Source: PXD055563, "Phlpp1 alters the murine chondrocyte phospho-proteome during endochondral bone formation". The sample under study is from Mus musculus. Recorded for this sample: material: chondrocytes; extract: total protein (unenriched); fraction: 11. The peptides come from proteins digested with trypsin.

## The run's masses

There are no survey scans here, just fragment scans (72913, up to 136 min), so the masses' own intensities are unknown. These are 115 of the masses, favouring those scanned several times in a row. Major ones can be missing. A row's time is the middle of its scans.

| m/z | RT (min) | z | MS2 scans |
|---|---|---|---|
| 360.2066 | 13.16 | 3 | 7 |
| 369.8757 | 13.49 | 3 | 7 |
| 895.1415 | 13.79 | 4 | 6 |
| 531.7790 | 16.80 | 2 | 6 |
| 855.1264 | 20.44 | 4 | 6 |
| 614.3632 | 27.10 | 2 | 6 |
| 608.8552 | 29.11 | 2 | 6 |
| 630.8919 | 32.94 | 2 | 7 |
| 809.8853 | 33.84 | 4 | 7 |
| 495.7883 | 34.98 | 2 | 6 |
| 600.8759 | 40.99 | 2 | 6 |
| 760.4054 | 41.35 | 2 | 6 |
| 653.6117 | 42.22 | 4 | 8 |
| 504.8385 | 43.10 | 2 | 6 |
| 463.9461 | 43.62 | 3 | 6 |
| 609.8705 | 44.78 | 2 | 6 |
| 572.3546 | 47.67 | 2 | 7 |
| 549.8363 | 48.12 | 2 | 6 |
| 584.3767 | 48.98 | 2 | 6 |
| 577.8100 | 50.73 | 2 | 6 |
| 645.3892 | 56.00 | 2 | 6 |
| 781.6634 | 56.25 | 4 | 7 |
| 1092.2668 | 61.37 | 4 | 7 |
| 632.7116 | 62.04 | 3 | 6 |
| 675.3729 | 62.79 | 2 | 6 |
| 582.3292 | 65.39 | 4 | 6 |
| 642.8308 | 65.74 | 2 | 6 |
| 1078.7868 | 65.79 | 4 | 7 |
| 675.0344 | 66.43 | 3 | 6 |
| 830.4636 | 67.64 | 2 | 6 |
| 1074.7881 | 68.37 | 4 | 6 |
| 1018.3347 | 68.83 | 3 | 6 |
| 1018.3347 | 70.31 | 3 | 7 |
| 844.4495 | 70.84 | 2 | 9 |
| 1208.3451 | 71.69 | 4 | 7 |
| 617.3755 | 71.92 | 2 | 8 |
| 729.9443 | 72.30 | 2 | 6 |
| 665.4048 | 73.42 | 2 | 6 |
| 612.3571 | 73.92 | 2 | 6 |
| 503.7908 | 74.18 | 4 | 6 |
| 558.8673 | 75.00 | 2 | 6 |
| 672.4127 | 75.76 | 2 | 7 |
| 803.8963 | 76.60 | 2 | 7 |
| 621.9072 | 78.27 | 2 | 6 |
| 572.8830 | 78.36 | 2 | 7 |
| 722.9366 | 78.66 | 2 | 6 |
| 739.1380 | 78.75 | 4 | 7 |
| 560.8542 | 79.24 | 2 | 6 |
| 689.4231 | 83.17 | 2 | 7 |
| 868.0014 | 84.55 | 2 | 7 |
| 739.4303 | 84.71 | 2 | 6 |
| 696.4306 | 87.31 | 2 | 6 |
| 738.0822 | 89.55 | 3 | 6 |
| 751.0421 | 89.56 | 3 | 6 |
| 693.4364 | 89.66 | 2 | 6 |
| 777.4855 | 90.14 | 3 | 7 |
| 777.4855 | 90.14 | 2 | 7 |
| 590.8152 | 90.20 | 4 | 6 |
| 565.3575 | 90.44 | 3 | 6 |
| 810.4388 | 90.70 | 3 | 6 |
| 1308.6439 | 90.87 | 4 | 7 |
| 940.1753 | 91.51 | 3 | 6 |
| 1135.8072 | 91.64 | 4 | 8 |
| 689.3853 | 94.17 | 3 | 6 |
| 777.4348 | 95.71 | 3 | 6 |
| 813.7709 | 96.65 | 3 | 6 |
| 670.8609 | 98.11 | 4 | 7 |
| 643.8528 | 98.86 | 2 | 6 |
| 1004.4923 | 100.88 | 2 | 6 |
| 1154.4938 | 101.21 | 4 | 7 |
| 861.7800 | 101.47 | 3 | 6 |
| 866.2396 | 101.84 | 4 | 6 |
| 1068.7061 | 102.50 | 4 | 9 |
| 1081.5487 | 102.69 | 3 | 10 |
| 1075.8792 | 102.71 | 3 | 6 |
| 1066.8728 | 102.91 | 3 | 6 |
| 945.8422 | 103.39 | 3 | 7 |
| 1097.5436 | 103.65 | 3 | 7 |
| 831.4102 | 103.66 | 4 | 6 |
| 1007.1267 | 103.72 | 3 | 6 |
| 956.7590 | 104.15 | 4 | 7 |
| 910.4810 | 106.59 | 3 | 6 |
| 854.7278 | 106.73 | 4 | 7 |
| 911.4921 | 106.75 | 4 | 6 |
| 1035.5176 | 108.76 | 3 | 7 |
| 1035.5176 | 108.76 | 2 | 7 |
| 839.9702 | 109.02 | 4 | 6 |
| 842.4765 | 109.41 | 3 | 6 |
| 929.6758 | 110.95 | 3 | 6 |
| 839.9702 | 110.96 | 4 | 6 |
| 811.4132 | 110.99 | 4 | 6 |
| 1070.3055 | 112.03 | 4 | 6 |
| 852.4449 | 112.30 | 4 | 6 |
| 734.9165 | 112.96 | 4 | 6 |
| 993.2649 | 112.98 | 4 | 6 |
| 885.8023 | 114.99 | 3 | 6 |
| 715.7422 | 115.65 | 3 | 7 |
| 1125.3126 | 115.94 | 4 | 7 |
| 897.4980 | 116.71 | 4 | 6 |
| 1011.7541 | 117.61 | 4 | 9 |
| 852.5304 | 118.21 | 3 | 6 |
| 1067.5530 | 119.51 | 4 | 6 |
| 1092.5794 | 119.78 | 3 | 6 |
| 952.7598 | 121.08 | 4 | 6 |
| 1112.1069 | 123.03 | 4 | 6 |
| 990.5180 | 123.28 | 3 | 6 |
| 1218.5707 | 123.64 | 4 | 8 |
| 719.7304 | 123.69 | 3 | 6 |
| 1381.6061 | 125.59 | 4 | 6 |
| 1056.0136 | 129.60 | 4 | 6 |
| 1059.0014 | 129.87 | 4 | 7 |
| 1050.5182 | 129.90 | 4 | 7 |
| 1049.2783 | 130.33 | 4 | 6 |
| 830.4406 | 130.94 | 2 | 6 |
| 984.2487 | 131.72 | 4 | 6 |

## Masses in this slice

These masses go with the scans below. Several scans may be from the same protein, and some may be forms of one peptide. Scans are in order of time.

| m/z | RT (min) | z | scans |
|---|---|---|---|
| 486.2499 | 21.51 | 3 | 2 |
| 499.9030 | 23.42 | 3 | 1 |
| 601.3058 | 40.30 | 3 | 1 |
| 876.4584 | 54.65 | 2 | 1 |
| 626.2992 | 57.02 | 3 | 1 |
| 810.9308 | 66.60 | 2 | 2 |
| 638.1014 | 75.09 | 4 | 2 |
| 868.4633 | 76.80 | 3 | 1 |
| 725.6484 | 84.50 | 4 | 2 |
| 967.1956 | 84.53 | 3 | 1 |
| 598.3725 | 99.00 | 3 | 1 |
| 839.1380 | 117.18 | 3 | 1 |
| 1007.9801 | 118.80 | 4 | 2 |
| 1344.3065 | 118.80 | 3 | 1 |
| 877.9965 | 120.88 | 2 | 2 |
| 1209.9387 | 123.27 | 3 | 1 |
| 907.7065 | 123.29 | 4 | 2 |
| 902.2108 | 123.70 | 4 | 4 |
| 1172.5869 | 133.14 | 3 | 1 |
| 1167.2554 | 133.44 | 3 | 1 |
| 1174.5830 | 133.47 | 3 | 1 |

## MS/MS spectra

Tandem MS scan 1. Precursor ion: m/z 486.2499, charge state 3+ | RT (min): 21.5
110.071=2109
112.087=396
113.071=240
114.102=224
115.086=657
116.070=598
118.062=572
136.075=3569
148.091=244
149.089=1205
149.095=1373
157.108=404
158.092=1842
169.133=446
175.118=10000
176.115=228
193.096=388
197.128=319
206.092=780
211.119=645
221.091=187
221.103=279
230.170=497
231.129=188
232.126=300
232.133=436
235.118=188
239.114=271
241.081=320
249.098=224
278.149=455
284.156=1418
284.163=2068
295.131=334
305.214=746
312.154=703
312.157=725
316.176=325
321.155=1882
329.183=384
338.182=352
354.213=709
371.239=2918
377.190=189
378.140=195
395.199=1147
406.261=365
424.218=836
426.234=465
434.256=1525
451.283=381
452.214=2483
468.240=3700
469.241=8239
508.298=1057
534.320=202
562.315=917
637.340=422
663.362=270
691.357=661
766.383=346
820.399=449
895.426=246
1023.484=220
Putative peptide: (+304.21)-EQEEEHPVR (confidence 99%)
Assigned peaks:
Imm-H: 110.071
Imm-R-NH3: 112.087
y1-H2O: 157.108
y1-NH3: 158.092
y1: 175.118
whole tag: 305.214
y3-NH3: 354.213
y3: 371.239
a1: 406.261
b1: 434.256
y4: 508.298
a2: 534.320
b2: 562.315
y5: 637.340
a3: 663.362
b3: 691.357
y6: 766.383
b4: 820.399
y7: 895.426
y8: 1023.484

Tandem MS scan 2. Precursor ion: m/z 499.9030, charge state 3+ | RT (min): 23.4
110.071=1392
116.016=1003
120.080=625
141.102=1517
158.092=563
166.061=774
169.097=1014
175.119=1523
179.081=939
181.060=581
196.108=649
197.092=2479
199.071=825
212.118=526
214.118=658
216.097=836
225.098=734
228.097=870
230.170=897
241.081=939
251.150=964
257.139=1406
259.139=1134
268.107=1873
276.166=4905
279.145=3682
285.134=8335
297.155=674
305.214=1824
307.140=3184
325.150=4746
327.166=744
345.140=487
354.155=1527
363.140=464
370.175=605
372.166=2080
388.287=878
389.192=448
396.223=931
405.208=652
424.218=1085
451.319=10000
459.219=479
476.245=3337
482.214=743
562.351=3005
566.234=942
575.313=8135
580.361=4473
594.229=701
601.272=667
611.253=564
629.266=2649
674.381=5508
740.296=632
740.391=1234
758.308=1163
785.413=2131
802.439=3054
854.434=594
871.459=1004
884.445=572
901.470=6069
Putative peptide: FHSQEEC(+57.02)EK(+304.21) (confidence 99%)
Assigned peaks:
Imm-H: 110.071
Imm-F: 120.080
a2: 257.139
b2: 285.134
whole tag: 305.214
internal-SQE: 345.140
b3-H2O: 354.155
b3: 372.166
y1: 451.319
b4-H2O: 482.214
y2-H2O: 562.351
y2: 580.361
a5: 601.272
b5-H2O: 611.253
b5: 629.266
b6-H2O: 740.296
y3: 740.391
b6: 758.308

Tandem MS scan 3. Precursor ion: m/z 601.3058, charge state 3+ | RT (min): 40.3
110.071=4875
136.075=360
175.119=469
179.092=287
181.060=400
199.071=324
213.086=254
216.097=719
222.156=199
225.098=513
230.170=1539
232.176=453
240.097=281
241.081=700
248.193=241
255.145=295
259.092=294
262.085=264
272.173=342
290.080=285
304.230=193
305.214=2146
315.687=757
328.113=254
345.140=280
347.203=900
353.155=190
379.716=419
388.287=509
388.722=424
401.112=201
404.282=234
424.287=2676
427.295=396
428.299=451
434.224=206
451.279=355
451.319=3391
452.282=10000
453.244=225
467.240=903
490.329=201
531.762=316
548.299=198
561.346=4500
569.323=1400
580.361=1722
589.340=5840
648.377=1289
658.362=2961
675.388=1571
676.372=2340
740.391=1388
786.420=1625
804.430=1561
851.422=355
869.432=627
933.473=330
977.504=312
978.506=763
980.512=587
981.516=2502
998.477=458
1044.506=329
Compared with scan 2, this peptide measures about 304.21 Da heavier. Shared peaks include that scan's y1, y2 and y3. Shifted by that mass: scan 2's b2 to 589.340, b3 to 676.372, b5 to 933.473.
Putative peptide: (+304.21)-FHSQEEC(+57.02)EK(+304.21) (confidence 99%)
Assigned peaks:
Imm-H: 110.071
internal-SQ: 216.097
internal-HS: 225.098
internal-EE-H2O: 241.081
internal-EE: 259.092
internal-EC(+57.02)-CO: 262.085
internal-EC(+57.02): 290.080
whole tag: 305.214
internal-SQE: 345.140
internal-HSQ: 353.155
a1: 424.287
y1: 451.319
b1: 452.282
b5++: 467.240
b6++: 531.762
a2: 561.346
y2: 580.361
b2: 589.340
a3: 648.377
b3-H2O: 658.362
b3: 676.372
y3: 740.391
b4-H2O: 786.420
b4: 804.430
y4-H2O: 851.422
y4: 869.432
b5: 933.473
y5: 998.477
b6-H2O: 1044.506

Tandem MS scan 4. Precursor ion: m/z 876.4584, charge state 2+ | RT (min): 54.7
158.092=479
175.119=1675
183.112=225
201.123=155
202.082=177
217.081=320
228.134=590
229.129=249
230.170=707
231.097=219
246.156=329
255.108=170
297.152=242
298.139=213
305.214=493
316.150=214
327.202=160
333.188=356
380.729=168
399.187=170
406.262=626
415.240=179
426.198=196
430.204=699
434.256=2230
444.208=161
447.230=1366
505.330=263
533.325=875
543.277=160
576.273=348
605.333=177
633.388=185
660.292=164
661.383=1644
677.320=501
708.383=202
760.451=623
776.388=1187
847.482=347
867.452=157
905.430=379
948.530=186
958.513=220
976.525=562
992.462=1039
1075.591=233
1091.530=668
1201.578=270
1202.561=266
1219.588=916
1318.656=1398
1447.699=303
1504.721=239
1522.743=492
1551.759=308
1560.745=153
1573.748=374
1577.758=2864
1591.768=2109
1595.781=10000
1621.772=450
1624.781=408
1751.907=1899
Putative peptide: (+304.21)-EVQVSEVTENSAR (confidence 99%)
Assigned peaks:
y1-NH3: 158.092
y1: 175.119
internal-VT-H2O: 183.112
internal-VT: 201.123
internal-NS: 202.082
internal-SE: 217.081
internal-VQ: 228.134
y2-NH3: 229.129
internal-TE: 231.097
y2: 246.156
internal-VSE-H2O: 298.139
whole tag: 305.214
internal-VSE: 316.150
internal-VQV: 327.202
y3: 333.188
a1: 406.262
y4-NH3: 430.204
b1: 434.256
internal-QVSE: 444.208
y4: 447.230
a2: 505.330
b2: 533.325
y5: 576.273
a3: 633.388
y6-NH3: 660.292
b3: 661.383
y6: 677.320
b4: 760.451
y7: 776.388
b5: 847.482
precursor-H2O++: 867.452
y8: 905.430
a6: 948.530
b6-H2O: 958.513
b6: 976.525
y9: 992.462
b7: 1075.591
y10: 1091.530
y11-H2O: 1201.578
y11-NH3: 1202.561
y11: 1219.588
y12: 1318.656
precursor: 1751.907

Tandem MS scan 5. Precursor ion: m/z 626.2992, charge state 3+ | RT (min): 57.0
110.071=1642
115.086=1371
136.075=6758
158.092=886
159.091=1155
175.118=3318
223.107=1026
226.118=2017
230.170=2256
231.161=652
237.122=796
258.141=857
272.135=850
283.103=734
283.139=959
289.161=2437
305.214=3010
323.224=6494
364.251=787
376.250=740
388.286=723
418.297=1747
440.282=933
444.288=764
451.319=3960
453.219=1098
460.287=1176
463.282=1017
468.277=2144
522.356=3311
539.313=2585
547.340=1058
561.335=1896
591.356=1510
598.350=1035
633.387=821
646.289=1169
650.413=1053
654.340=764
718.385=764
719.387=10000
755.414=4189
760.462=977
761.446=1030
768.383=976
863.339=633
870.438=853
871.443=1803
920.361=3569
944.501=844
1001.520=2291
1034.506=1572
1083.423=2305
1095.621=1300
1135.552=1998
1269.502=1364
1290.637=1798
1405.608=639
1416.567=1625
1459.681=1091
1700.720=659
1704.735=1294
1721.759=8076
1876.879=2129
Putative peptide: (+304.21)-RFWYGGC(+57.02)GGNENR (confidence 99%)
Assigned peaks:
Imm-Y: 136.075
y1-NH3: 158.092
Imm-W: 159.091
y1: 175.118
b1++: 231.161
y2-NH3: 272.135
y2: 289.161
whole tag: 305.214
b2-NH3: 591.356
y6: 646.289
y8: 863.339
y9: 920.361
y10: 1083.423
y11: 1269.502
y12: 1416.567
b10: 1459.681
precursor: 1876.879

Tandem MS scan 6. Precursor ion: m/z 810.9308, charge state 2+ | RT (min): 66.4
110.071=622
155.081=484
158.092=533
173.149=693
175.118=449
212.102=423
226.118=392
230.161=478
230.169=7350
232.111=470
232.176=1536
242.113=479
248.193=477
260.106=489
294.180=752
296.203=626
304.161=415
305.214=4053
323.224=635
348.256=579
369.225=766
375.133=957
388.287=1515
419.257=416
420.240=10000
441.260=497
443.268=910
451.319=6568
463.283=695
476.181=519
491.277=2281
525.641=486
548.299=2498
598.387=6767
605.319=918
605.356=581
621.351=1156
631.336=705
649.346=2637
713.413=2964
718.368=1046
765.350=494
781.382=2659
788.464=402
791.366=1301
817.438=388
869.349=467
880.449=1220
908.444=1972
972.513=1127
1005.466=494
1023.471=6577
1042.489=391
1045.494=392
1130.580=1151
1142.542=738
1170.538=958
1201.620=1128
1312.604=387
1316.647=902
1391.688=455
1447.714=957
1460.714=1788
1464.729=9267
Putative peptide: (+304.21)-DAGTC(+57.02)VDFK(+304.21) (confidence 99%)
Assigned peaks:
internal-C(+57.02)V-CO: 232.111
internal-C(+57.02)V: 260.106
whole tag: 305.214
internal-C(+57.02)VD: 375.133
b1: 420.240
y1: 451.319
a2: 463.283
internal-TC(+57.02)VD: 476.181
b2: 491.277
b3: 548.299
y2: 598.387
a4: 621.351
b4-H2O: 631.336
b4: 649.346
y3: 713.413
b5-H2O: 791.366
a6: 880.449
b6: 908.444
y5: 972.513
b7-H2O: 1005.466
b7: 1023.471
y7: 1130.580
a8: 1142.542
b8: 1170.538
y8: 1201.620

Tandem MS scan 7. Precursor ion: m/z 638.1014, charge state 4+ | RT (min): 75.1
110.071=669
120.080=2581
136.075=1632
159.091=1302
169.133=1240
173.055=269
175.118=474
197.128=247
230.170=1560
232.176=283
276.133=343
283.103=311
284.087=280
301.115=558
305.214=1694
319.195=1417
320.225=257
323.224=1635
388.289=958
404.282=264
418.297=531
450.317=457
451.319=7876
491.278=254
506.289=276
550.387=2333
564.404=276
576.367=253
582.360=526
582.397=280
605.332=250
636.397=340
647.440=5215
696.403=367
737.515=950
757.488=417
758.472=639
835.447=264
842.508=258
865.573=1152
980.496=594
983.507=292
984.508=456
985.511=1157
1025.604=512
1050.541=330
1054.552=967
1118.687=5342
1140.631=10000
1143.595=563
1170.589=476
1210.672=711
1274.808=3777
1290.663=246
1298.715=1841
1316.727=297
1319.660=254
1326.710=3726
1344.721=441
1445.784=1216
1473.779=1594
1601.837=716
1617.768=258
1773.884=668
Putative peptide: (+304.21)-K(+304.21)QC(+57.02)DWFQGDQPVK(+304.21) as its M+1 isotope (confidence 99%)
Assigned peaks:
Imm-F: 120.080
Imm-W: 159.091
internal-PV-CO: 169.133
internal-GD: 173.055
internal-PV: 197.128
internal-FQ: 276.133
internal-QGD: 301.115
whole tag: 305.214
y1: 451.319
y2: 550.387
y3: 647.440
b1: 737.515
y4-H2O: 757.488
y4-NH3: 758.472
b2: 865.573
b3: 1025.604
b4: 1140.631
a5: 1298.715
b5: 1326.710
a6: 1445.784
b6: 1473.779
b7: 1601.837
b9: 1773.884

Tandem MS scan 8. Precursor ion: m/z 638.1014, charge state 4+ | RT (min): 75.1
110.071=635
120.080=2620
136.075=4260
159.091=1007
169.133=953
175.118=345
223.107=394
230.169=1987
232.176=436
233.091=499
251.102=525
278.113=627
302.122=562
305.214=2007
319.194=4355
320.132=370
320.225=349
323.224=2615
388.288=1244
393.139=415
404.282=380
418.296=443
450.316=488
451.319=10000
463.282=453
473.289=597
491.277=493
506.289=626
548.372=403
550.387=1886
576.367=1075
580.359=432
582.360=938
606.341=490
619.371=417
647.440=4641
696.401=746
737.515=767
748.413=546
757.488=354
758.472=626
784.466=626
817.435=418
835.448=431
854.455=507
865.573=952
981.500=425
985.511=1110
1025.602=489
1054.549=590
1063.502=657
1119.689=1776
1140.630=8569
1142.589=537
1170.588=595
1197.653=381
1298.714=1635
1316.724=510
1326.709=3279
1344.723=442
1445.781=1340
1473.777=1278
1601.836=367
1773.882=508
Putative peptide: (+304.21)-K(+304.21)QC(+57.02)DWFQGDQPVK(+304.21) as its M+1 isotope (confidence 99%)
Assigned peaks:
Imm-F: 120.080
Imm-W: 159.091
whole tag: 305.214
y1: 451.319
y2: 550.387
y3: 647.440
b1: 737.515
y4-H2O: 757.488
y4-NH3: 758.472
b2: 865.573
b3: 1025.602
b4: 1140.630
a5: 1298.714
b5: 1326.709
a6: 1445.781
b6: 1473.777
b7: 1601.836
b9: 1773.882

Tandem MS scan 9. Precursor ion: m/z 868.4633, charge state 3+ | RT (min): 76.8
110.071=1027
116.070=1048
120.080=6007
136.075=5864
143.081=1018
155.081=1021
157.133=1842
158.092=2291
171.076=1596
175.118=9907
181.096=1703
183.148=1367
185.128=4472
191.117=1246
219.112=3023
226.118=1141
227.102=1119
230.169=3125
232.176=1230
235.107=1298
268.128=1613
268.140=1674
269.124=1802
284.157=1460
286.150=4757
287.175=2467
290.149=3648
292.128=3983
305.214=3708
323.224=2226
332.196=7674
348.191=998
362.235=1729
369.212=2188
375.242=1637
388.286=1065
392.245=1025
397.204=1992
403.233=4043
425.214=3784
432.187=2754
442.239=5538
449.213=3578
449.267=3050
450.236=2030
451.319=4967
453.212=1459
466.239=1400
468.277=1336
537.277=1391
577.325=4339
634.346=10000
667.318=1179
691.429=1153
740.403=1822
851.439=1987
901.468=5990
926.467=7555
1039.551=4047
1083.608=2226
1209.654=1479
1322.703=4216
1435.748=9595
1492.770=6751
Putative peptide: (+304.21)-GSQGPP(+15.99)GPIGP(+15.99)P(+15.99)GLIGEQGIP(+15.99)GPR (confidence 65%)
Assigned peaks:
internal-P(+15.99)G-CO: 143.081
internal-GP: 155.081
y1-NH3: 158.092
internal-P(+15.99)G: 171.076
y1: 175.118
internal-P(+15.99)P(+15.99): 227.102
internal-GPP(+15.99): 268.128
internal-IGP(+15.99): 284.157
whole tag: 305.214
b1: 362.235
internal-IGP(+15.99)P(+15.99): 397.204
y4-NH3: 425.214
y4: 442.239
b2: 449.267
b3: 577.325
b4: 634.346
y7: 740.403
y8-H2O: 851.439
b7: 901.468
y9: 926.467
y10: 1039.551
y12: 1209.654
y13: 1322.703
y14: 1435.748
y15: 1492.770

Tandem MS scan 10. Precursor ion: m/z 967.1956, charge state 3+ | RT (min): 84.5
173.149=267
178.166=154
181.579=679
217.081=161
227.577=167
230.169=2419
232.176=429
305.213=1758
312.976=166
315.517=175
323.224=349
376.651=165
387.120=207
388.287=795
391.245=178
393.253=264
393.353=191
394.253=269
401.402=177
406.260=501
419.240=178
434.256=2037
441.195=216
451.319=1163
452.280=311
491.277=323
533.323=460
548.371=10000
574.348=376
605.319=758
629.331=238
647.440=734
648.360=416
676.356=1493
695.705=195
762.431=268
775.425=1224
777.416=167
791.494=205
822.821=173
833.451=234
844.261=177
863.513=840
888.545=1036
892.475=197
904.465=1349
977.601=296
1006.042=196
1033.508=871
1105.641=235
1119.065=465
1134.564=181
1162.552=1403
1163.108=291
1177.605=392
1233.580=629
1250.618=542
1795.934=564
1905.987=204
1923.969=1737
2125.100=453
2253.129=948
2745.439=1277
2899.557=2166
Putative peptide: (+304.21)-EGGGAVEEEAK(+304.21)EEISEVPK(+304.21) (confidence 99%)
Assigned peaks:
internal-SE: 217.081
whole tag: 305.213
a1: 406.260
b1: 434.256
y1: 451.319
b2: 491.277
y2: 548.371
b4: 605.319
y3: 647.440
a5: 648.360
b5: 676.356
internal-EEAK(+304.21): 762.431
b6: 775.425
b11++: 833.451
y5: 863.513
b7: 904.465
b8: 1033.508
y7: 1105.641
a9: 1134.564
b9: 1162.552
b10: 1233.580
b13: 1923.969
b16: 2253.129
precursor: 2899.557

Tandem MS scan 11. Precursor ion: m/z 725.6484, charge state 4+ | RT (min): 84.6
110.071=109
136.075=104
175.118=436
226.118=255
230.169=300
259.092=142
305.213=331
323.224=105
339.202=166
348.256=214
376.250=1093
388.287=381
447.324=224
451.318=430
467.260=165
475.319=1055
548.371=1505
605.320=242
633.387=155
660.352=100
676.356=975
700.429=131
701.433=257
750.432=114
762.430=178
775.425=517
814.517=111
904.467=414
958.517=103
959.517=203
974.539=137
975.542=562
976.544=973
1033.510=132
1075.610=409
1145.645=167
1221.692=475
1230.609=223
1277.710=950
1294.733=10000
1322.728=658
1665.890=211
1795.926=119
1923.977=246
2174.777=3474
Same neutral mass as scan 10, at another charge and at about the same time. The peaks in common include scan 10's b4, b5, b6, b7, b8, b13, y1 and y2.
Putative peptide: (+304.21)-EGGGAVEEEAK(+304.21)EEISEVPK(+304.21) (confidence 99%)
Assigned peaks:
whole tag: 305.213
y1: 451.318
y2: 548.371
b4: 605.320
b5: 676.356
b6: 775.425
b7: 904.467
b8: 1033.510
b11: 1665.890
b13: 1923.977

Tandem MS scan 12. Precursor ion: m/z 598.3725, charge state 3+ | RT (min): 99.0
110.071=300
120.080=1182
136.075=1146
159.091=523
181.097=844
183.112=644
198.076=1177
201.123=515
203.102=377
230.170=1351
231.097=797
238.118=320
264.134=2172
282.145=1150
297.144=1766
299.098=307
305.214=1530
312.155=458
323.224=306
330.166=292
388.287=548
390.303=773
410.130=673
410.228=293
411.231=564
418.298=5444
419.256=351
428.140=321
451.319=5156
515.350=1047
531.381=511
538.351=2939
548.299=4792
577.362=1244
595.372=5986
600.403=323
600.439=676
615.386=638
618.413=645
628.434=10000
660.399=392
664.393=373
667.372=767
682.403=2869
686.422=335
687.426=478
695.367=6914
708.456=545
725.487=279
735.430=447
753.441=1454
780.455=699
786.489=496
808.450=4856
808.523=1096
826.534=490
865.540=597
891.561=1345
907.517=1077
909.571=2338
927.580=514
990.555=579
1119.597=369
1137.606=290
Putative peptide: (+304.21)-IPLPTTLASGSK(+304.21) (confidence 99%)
Assigned peaks:
internal-TT: 203.102
whole tag: 305.214
a1: 390.303
b1: 418.298
y1: 451.319
b2: 515.350
y2: 538.351
y3-H2O: 577.362
y3: 595.372
a3: 600.439
b3: 628.434
y4-H2O: 664.393
y4: 682.403
b4: 725.487
y5-H2O: 735.430
y5: 753.441
b5-H2O: 808.523
b5: 826.534
b6-H2O: 909.571
b6: 927.580

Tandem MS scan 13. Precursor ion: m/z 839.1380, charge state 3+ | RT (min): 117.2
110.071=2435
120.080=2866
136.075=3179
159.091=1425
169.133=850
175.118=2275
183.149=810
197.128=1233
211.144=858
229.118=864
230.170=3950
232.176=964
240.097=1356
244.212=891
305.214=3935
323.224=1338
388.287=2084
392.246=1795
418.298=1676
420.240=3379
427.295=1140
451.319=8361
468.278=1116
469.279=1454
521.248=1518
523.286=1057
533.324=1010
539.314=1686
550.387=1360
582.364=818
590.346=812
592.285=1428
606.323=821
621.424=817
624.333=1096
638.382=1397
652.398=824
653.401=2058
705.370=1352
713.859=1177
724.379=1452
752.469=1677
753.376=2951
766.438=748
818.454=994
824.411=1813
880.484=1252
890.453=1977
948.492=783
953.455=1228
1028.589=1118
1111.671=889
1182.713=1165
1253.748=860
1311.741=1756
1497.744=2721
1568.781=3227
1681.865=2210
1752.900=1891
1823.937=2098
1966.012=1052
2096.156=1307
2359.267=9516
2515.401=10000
Putative peptide: unknown

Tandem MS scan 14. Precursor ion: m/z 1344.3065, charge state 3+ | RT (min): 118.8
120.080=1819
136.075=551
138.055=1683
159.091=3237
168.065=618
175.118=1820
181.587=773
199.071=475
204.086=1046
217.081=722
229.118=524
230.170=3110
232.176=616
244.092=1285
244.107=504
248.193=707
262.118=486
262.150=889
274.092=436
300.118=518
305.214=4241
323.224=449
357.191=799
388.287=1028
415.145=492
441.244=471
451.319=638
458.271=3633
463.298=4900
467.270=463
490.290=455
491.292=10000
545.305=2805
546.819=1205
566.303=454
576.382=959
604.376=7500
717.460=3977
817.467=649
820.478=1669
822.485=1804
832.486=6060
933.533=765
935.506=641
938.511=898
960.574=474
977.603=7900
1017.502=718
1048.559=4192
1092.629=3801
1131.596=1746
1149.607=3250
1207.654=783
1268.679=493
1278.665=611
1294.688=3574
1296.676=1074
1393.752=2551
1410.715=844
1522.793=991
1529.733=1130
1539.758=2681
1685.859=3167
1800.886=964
Putative peptide: (+304.21)-WILDTDTFNEWMNEEDYEVSDDK(+304.21)SPVSR as its M+2 isotope (confidence 98%)
Assigned peaks:
Imm-F: 120.080
Imm-Y: 136.075
Imm-W: 159.091
y1: 175.118
internal-DT-H2O: 199.071
internal-DT: 217.081
internal-LD: 229.118
internal-NE: 244.092
internal-FN: 262.118
y2: 262.150
whole tag: 305.214
y4-NH3: 441.244
y4: 458.271
a1: 463.298
b1: 491.292
y5: 545.305
y7++: 546.819
a2: 576.382
b2: 604.376
b3: 717.460
b4: 832.486
b5: 933.533
y6-NH3: 960.574
y6: 977.603
b6: 1048.559
y7: 1092.629
b7-H2O: 1131.596
b7: 1149.607
y8: 1207.654
a8: 1268.679
b8-H2O: 1278.665
y9: 1294.688
b8: 1296.676
y10: 1393.752
b9: 1410.715
y11: 1522.793
b10: 1539.758
y12: 1685.859
y13: 1800.886

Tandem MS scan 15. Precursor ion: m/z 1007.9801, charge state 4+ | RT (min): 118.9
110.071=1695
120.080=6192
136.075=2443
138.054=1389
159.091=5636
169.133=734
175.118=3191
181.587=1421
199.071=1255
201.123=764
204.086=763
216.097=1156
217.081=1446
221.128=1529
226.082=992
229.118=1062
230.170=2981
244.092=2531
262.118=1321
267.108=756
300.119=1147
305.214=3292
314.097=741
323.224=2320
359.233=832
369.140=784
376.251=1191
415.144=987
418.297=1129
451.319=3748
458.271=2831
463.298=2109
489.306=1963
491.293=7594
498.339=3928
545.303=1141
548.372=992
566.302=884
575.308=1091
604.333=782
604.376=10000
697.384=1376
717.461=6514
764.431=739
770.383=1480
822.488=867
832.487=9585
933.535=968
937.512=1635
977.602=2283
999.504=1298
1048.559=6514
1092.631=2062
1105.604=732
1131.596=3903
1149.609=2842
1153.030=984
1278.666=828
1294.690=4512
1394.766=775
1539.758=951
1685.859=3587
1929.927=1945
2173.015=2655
Putative peptide: (+304.21)-WILDTDTFNEWMNEEDYEVSDDK(+304.21)SPVSR (confidence 99%)
Assigned peaks:
Imm-F: 120.080
Imm-Y: 136.075
Imm-W: 159.091
y1: 175.118
internal-DT-H2O: 199.071
internal-LD-CO: 201.123
internal-NE-CO: 216.097
internal-DT: 217.081
y4-NH3++: 221.128
internal-NE-H2O: 226.082
internal-LD: 229.118
internal-NE: 244.092
internal-FN: 262.118
whole tag: 305.214
y4: 458.271
a1: 463.298
y6++: 489.306
b1: 491.293
y5: 545.303
y8++: 604.333
b2: 604.376
y10++: 697.384
b3: 717.461
b4: 832.487
b5: 933.535
y6: 977.602
b6: 1048.559
y7: 1092.631
b7-H2O: 1131.596
b7: 1149.609
b8-H2O: 1278.666
y9: 1294.690
b10: 1539.758
y12: 1685.859
y14: 1929.927
y16: 2173.015

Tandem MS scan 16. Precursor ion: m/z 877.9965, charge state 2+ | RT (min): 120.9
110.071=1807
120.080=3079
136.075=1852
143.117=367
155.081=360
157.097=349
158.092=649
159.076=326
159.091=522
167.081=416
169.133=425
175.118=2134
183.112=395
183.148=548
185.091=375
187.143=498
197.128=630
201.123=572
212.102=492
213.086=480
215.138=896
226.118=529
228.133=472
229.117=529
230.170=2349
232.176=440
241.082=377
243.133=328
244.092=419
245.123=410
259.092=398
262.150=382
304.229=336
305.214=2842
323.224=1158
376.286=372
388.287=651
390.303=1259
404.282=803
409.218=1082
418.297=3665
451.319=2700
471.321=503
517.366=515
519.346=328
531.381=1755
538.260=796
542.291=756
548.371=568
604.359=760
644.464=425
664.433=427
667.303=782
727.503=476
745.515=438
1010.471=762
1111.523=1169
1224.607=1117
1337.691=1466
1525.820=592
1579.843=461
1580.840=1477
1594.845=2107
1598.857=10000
Putative peptide: (+304.21)-LLLTLTEEEFSR (confidence 99%)
Assigned peaks:
Imm-F: 120.080
y1-NH3: 158.092
y1: 175.118
y2-NH3: 245.123
y2: 262.150
whole tag: 305.214
a1: 390.303
y3: 409.218
b1: 418.297
b2: 531.381
y4: 538.260
b3: 644.464
y5: 667.303
b4-H2O: 727.503
b4: 745.515
y8: 1010.471
y9: 1111.523
y10: 1224.607
y11: 1337.691

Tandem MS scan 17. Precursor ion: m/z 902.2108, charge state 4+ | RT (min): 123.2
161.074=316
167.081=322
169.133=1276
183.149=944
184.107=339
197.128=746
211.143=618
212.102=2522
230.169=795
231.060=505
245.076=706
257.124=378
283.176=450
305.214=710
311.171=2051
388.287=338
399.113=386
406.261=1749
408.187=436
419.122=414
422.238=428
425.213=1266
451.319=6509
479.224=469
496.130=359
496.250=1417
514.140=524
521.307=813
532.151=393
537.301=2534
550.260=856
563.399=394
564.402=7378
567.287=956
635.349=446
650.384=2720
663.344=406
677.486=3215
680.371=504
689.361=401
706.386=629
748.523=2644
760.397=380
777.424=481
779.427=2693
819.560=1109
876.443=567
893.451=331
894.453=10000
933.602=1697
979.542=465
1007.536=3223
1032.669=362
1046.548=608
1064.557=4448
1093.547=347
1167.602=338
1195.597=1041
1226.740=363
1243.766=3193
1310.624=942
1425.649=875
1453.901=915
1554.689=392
Putative peptide: (+304.21)-TMLEDLGMDDEGDDDPVPLPNVNAAILK(+304.21) (confidence 99%)
Assigned peaks:
internal-PV-CO: 169.133
internal-PL-CO: 183.149
internal-PN-CO: 184.107
internal-PV: 197.128
internal-PL: 211.143
internal-PN: 212.102
internal-DD: 231.060
internal-ED: 245.076
internal-NAA: 257.124
whole tag: 305.214
internal-PNV: 311.171
b1: 406.261
internal-GMDD: 419.122
internal-PLPN: 422.238
internal-PNVN: 425.213
y1: 451.319
internal-PNVNA: 496.250
internal-PLPNV: 521.307
b2: 537.301
y2: 564.402
internal-PNVNAA: 567.287
internal-PLPNVN: 635.349
b3: 650.384
y3: 677.486
y4: 748.523
b4: 779.427
y5: 819.560
b5-H2O: 876.443
b5: 894.453
y6: 933.602
a6: 979.542
b6: 1007.536
y7: 1032.669
b7-H2O: 1046.548
b7: 1064.557
a8: 1167.602
b8: 1195.597
y9-NH3: 1226.740
y9: 1243.766
b9: 1310.624
b10: 1425.649
y11: 1453.901
b11: 1554.689

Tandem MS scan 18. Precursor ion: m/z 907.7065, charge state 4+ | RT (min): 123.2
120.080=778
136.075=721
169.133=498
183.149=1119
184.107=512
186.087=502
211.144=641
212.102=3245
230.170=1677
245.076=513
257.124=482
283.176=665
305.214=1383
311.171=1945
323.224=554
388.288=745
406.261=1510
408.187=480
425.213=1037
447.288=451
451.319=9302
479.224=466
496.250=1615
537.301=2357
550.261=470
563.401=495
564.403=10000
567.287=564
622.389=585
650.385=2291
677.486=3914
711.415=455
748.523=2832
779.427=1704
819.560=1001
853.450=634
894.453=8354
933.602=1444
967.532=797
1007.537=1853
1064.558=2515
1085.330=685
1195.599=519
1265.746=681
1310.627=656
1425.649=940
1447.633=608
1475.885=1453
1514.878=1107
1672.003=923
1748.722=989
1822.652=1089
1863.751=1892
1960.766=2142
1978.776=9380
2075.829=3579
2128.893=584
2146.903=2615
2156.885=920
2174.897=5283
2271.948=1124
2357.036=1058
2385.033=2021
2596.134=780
Relative to scan 17, the neutral mass is about 21.98 Da heavier. The peaks in common include that scan's b9, b10, y1, y2, y3, y4, y5 and y6.
Putative peptide: (+304.21)-TMLEDLGMDDEGDDDPVPLPNVNAAILK(+304.21) plus a sodium ion in place of a proton (+21.982 Da), site not determined (confidence 90%)
Assigned peaks:
internal-PL-CO: 183.149
internal-PN-CO: 184.107
internal-NA: 186.087
internal-PL: 211.144
internal-PN: 212.102
internal-ED: 245.076
internal-NAA: 257.124
whole tag: 305.214
internal-PNV: 311.171
b1: 406.261
internal-PNVN: 425.213
y1: 451.319
internal-PNVNA: 496.250
b2: 537.301
y2: 564.403
internal-PNVNAA: 567.287
y9++: 622.389
b3: 650.385
y3: 677.486
y4: 748.523
b4: 779.427
y5: 819.560
b5: 894.453
y6: 933.602
b6: 1007.537
b7: 1064.558
b8: 1195.599
b9: 1310.627
b10: 1425.649
b13: 1748.722
b14: 1863.751
b15-H2O: 1960.766
b15: 1978.776
b16: 2075.829
a17: 2146.903
b17-H2O: 2156.885
b17: 2174.897
b18: 2271.948
a19: 2357.036
b19: 2385.033
b21: 2596.134

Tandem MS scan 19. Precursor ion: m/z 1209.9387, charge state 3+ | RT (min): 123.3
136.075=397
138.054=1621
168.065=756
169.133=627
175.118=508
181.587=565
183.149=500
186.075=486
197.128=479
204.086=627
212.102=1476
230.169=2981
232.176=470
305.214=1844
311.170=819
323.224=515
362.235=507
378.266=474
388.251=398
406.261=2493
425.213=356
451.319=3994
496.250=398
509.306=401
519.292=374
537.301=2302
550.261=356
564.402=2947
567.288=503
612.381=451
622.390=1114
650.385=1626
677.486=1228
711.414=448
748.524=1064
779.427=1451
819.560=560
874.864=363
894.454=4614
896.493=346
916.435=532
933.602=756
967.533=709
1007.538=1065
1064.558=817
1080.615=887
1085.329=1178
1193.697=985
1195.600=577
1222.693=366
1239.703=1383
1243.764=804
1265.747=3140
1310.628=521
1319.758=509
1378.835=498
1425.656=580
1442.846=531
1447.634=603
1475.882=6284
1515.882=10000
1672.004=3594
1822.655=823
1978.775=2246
Putative peptide: not identified

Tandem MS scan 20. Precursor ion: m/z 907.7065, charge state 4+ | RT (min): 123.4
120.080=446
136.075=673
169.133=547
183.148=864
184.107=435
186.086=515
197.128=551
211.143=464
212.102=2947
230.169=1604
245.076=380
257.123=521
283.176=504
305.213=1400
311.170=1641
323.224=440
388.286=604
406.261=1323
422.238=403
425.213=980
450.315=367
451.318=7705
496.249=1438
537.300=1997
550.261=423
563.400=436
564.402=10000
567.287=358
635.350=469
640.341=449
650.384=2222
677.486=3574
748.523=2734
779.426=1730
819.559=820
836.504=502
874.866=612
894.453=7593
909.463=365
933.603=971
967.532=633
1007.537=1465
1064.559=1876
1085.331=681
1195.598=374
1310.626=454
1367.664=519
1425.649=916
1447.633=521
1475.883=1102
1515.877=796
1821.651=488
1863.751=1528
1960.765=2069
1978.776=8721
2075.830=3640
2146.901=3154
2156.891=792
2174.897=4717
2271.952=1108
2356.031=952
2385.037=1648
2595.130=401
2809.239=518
The same precursor as scan 18 and at about the same time. Recurring here: scan 18's b18, b19, y1, y2, y3, y4, y5 and y6.
Putative peptide: (+304.21)-TMLEDLGMDDEGDDDPVPLPNVNAAILK(+304.21) and a sodium ion in place of a proton (+21.982 Da), position not fixed by the fragments (confidence 90%)
Assigned peaks:
internal-PV-CO: 169.133
internal-PL-CO: 183.148
internal-PN-CO: 184.107
internal-NA: 186.086
internal-PV: 197.128
internal-PL: 211.143
internal-PN: 212.102
internal-ED: 245.076
internal-NAA: 257.123
whole tag: 305.213
internal-PNV: 311.170
b1: 406.261
internal-PLPN: 422.238
internal-PNVN: 425.213
y1: 451.318
internal-PNVNA: 496.249
b2: 537.300
y2: 564.402
internal-PNVNAA: 567.287
internal-PLPNVN: 635.350
b3: 650.384
y3: 677.486
y4: 748.523
b4: 779.426
y5: 819.559
b5: 894.453
y6: 933.603
b6: 1007.537
b7: 1064.559
b8: 1195.598
b9: 1310.626
b10: 1425.649
b14: 1863.751
b15-H2O: 1960.765
b15: 1978.776
b16: 2075.830
a17: 2146.901
b17-H2O: 2156.891
b17: 2174.897
b18: 2271.952
b19: 2385.037
b23: 2809.239

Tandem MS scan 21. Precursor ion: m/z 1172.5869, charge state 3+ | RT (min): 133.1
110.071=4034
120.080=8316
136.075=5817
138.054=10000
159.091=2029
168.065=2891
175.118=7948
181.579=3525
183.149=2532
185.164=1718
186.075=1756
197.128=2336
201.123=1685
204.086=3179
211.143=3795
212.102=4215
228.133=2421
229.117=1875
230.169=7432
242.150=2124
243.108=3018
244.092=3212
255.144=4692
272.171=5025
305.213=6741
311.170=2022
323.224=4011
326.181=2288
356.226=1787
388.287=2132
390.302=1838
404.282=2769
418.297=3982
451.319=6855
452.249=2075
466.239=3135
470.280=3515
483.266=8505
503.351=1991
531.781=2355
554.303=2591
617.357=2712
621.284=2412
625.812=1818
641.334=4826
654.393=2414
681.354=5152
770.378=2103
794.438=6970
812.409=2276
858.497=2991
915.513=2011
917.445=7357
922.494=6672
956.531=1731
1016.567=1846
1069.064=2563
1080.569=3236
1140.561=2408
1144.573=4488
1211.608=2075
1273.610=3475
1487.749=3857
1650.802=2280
Putative peptide: (+304.21)-M(+15.99)TQLQGTMGLGNAIEYTIENIFESAPNPR (confidence 99%)
Assigned peaks:
Imm-F: 120.080
Imm-Y: 136.075
y1: 175.118
internal-PN: 212.102
internal-NI: 228.133
internal-QL: 242.150
internal-GNA: 243.108
internal-EN: 244.092
y2-NH3: 255.144
y2: 272.171
whole tag: 305.213
b1: 452.249
y4-NH3: 466.239
y4: 483.266
y5: 554.303
b3-CH4SO: 617.357
y6: 641.334
b3: 681.354
y7: 770.378
b4: 794.438
b5-CH4SO: 858.497
b6-CH4SO: 915.513
y8: 917.445
b5: 922.494
b7-CH4SO: 1016.567
b7: 1080.569
y10: 1144.573
b8: 1211.608
y11: 1273.610
y13: 1487.749
y14: 1650.802

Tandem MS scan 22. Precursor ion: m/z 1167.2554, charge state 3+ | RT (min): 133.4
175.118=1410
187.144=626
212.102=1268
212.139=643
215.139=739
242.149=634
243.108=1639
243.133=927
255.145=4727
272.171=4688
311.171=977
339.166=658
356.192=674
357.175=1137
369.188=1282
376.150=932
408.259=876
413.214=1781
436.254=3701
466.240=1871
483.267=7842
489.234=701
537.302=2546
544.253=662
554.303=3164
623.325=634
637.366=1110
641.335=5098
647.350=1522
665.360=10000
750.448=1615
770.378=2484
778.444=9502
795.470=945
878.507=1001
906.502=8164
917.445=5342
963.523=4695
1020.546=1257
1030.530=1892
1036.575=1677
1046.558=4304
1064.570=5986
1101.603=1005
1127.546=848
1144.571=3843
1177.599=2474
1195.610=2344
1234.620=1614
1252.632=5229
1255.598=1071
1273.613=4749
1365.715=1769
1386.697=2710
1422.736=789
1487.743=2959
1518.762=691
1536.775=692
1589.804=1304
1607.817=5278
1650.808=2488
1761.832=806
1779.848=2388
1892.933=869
Relative to scan 21, this peptide measures about 15.99 Da lighter. The peaks in common include that scan's y5, y6, y7, y8, y10, y11, y13 and y14. Moved by the same mass: that scan's b1 to 436.254, b3 to 665.360, b4 to 778.444, b5 to 906.502, b7 to 1064.570.
Putative peptide: (+304.21)-MTQLQGTMGLGNAIEYTIENIFESAPNPR (confidence 99%)
Assigned peaks:
y1: 175.118
internal-TI-CO: 187.144
internal-PN: 212.102
internal-TI: 215.139
internal-QL: 242.149
internal-GNA: 243.108
internal-IE: 243.133
y2-NH3: 255.145
y2: 272.171
internal-IEN-H2O: 339.166
internal-LGNA: 356.192
internal-IEN: 357.175
y3-NH3: 369.188
a1: 408.259
b1: 436.254
y4-NH3: 466.240
y4: 483.267
b2: 537.302
y5: 554.303
y6-H2O: 623.325
a3: 637.366
y6: 641.335
b3-H2O: 647.350
b3: 665.360
a4: 750.448
y7: 770.378
b4: 778.444
a5: 878.507
b5: 906.502
y8: 917.445
b6: 963.523
y9: 1030.530
a7: 1036.575
b7-H2O: 1046.558
b7: 1064.570
y10-NH3: 1127.546
y10: 1144.571
b8-H2O: 1177.599
b8: 1195.610
b9-H2O: 1234.620
b9: 1252.632
y11-H2O: 1255.598
y11: 1273.613
b10: 1365.715
y12: 1386.697
b11: 1422.736
y13: 1487.743
b12-H2O: 1518.762
b12: 1536.775
b13-H2O: 1589.804
b13: 1607.817
y14: 1650.808
y15-H2O: 1761.832
y15: 1779.848
y16: 1892.933

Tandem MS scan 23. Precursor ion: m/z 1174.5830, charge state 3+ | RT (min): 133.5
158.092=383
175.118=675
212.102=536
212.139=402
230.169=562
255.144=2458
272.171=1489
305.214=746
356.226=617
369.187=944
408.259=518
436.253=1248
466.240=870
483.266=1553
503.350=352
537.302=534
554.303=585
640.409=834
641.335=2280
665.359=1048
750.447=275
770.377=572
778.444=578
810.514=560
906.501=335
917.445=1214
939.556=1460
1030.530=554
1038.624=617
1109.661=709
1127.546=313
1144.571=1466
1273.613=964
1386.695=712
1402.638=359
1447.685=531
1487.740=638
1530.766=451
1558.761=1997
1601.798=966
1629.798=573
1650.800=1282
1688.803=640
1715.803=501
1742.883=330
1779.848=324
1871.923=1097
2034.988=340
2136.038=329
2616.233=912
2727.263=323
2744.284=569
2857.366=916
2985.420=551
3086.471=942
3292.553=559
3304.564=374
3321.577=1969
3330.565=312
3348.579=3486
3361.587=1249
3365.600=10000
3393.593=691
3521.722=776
Putative peptide: no peptide assigned

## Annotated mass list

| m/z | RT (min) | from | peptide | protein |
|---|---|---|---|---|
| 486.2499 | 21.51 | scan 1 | (+304.21)-EQEEEHPVR | Bfar |
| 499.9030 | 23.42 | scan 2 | FHSQEEC(+57.02)EK(+304.21) | Col6a3 |
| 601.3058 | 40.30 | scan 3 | (+304.21)-FHSQEEC(+57.02)EK(+304.21) | Col6a3 |
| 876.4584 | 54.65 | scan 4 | (+304.21)-EVQVSEVTENSAR | Col6a3 |
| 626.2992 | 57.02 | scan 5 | (+304.21)-RFWYGGC(+57.02)GGNENR | Col6a3 |
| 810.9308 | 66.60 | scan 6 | (+304.21)-DAGTC(+57.02)VDFK(+304.21) | Col6a3 |
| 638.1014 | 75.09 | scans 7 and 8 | (+304.21)-K(+304.21)QC(+57.02)DWFQGDQPVK(+304.21) as its M+1 isotope | Col6a3 |
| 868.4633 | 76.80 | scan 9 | (+304.21)-GSQGPP(+15.99)GPIGP(+15.99)P(+15.99)GLIGEQGIP(+15.99)GPR (uncertain) | Col6a3, if the peptide is right |
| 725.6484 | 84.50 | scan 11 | (+304.21)-EGGGAVEEEAK(+304.21)EEISEVPK(+304.21) | Smarcc2 |
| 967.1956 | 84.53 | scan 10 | (+304.21)-EGGGAVEEEAK(+304.21)EEISEVPK(+304.21) | Smarcc2 |
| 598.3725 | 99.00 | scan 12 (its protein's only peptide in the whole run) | (+304.21)-IPLPTTLASGSK(+304.21) | Tmem131 (rests on one peptide) |
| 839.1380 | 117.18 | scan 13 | unknown | - |
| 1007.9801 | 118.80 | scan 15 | (+304.21)-WILDTDTFNEWMNEEDYEVSDDK(+304.21)SPVSR | Smarcc2 |
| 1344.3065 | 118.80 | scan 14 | (+304.21)-WILDTDTFNEWMNEEDYEVSDDK(+304.21)SPVSR as its M+2 isotope | Smarcc2 |
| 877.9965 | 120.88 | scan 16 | (+304.21)-LLLTLTEEEFSR | Bfar |
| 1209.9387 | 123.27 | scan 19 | unknown | - |
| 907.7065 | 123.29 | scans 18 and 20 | (+304.21)-TMLEDLGMDDEGDDDPVPLPNVNAAILK(+304.21) plus a sodium ion in place of a proton (+21.982 Da), site not determined | Skp1 |
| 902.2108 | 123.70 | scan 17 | (+304.21)-TMLEDLGMDDEGDDDPVPLPNVNAAILK(+304.21) | Skp1 |
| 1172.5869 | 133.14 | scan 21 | (+304.21)-M(+15.99)TQLQGTMGLGNAIEYTIENIFESAPNPR | Col6a3 |
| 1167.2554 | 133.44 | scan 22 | (+304.21)-MTQLQGTMGLGNAIEYTIENIFESAPNPR | Col6a3 |
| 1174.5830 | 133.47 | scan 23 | unknown | - |

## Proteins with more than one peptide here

- Scans 1 and 16: 2 peptides of Bifunctional apoptosis regulator (Bfar, Q8R079). These scans cover residues 13-21 and 214-225 of its 450 residues.
- Scans 2, 3, 4, 5, 6, 7, 8, 21 and 22: 6 peptides of Collagen alpha-3(VI) chain (Col6a3, E9PWQ3). These scans cover residues 2703-2731, 2831-2843, 3110-3122, 3233-3241 and 3255-3276 of its 3284 residues. Scan 9 may belong here too.
- Scans 10, 11, 14 and 15: 2 peptides of SWI/SNF complex subunit SMARCC2 (Smarcc2, Q6PDG5). These scans cover residues 241-268 and 777-795 of its 1213 residues.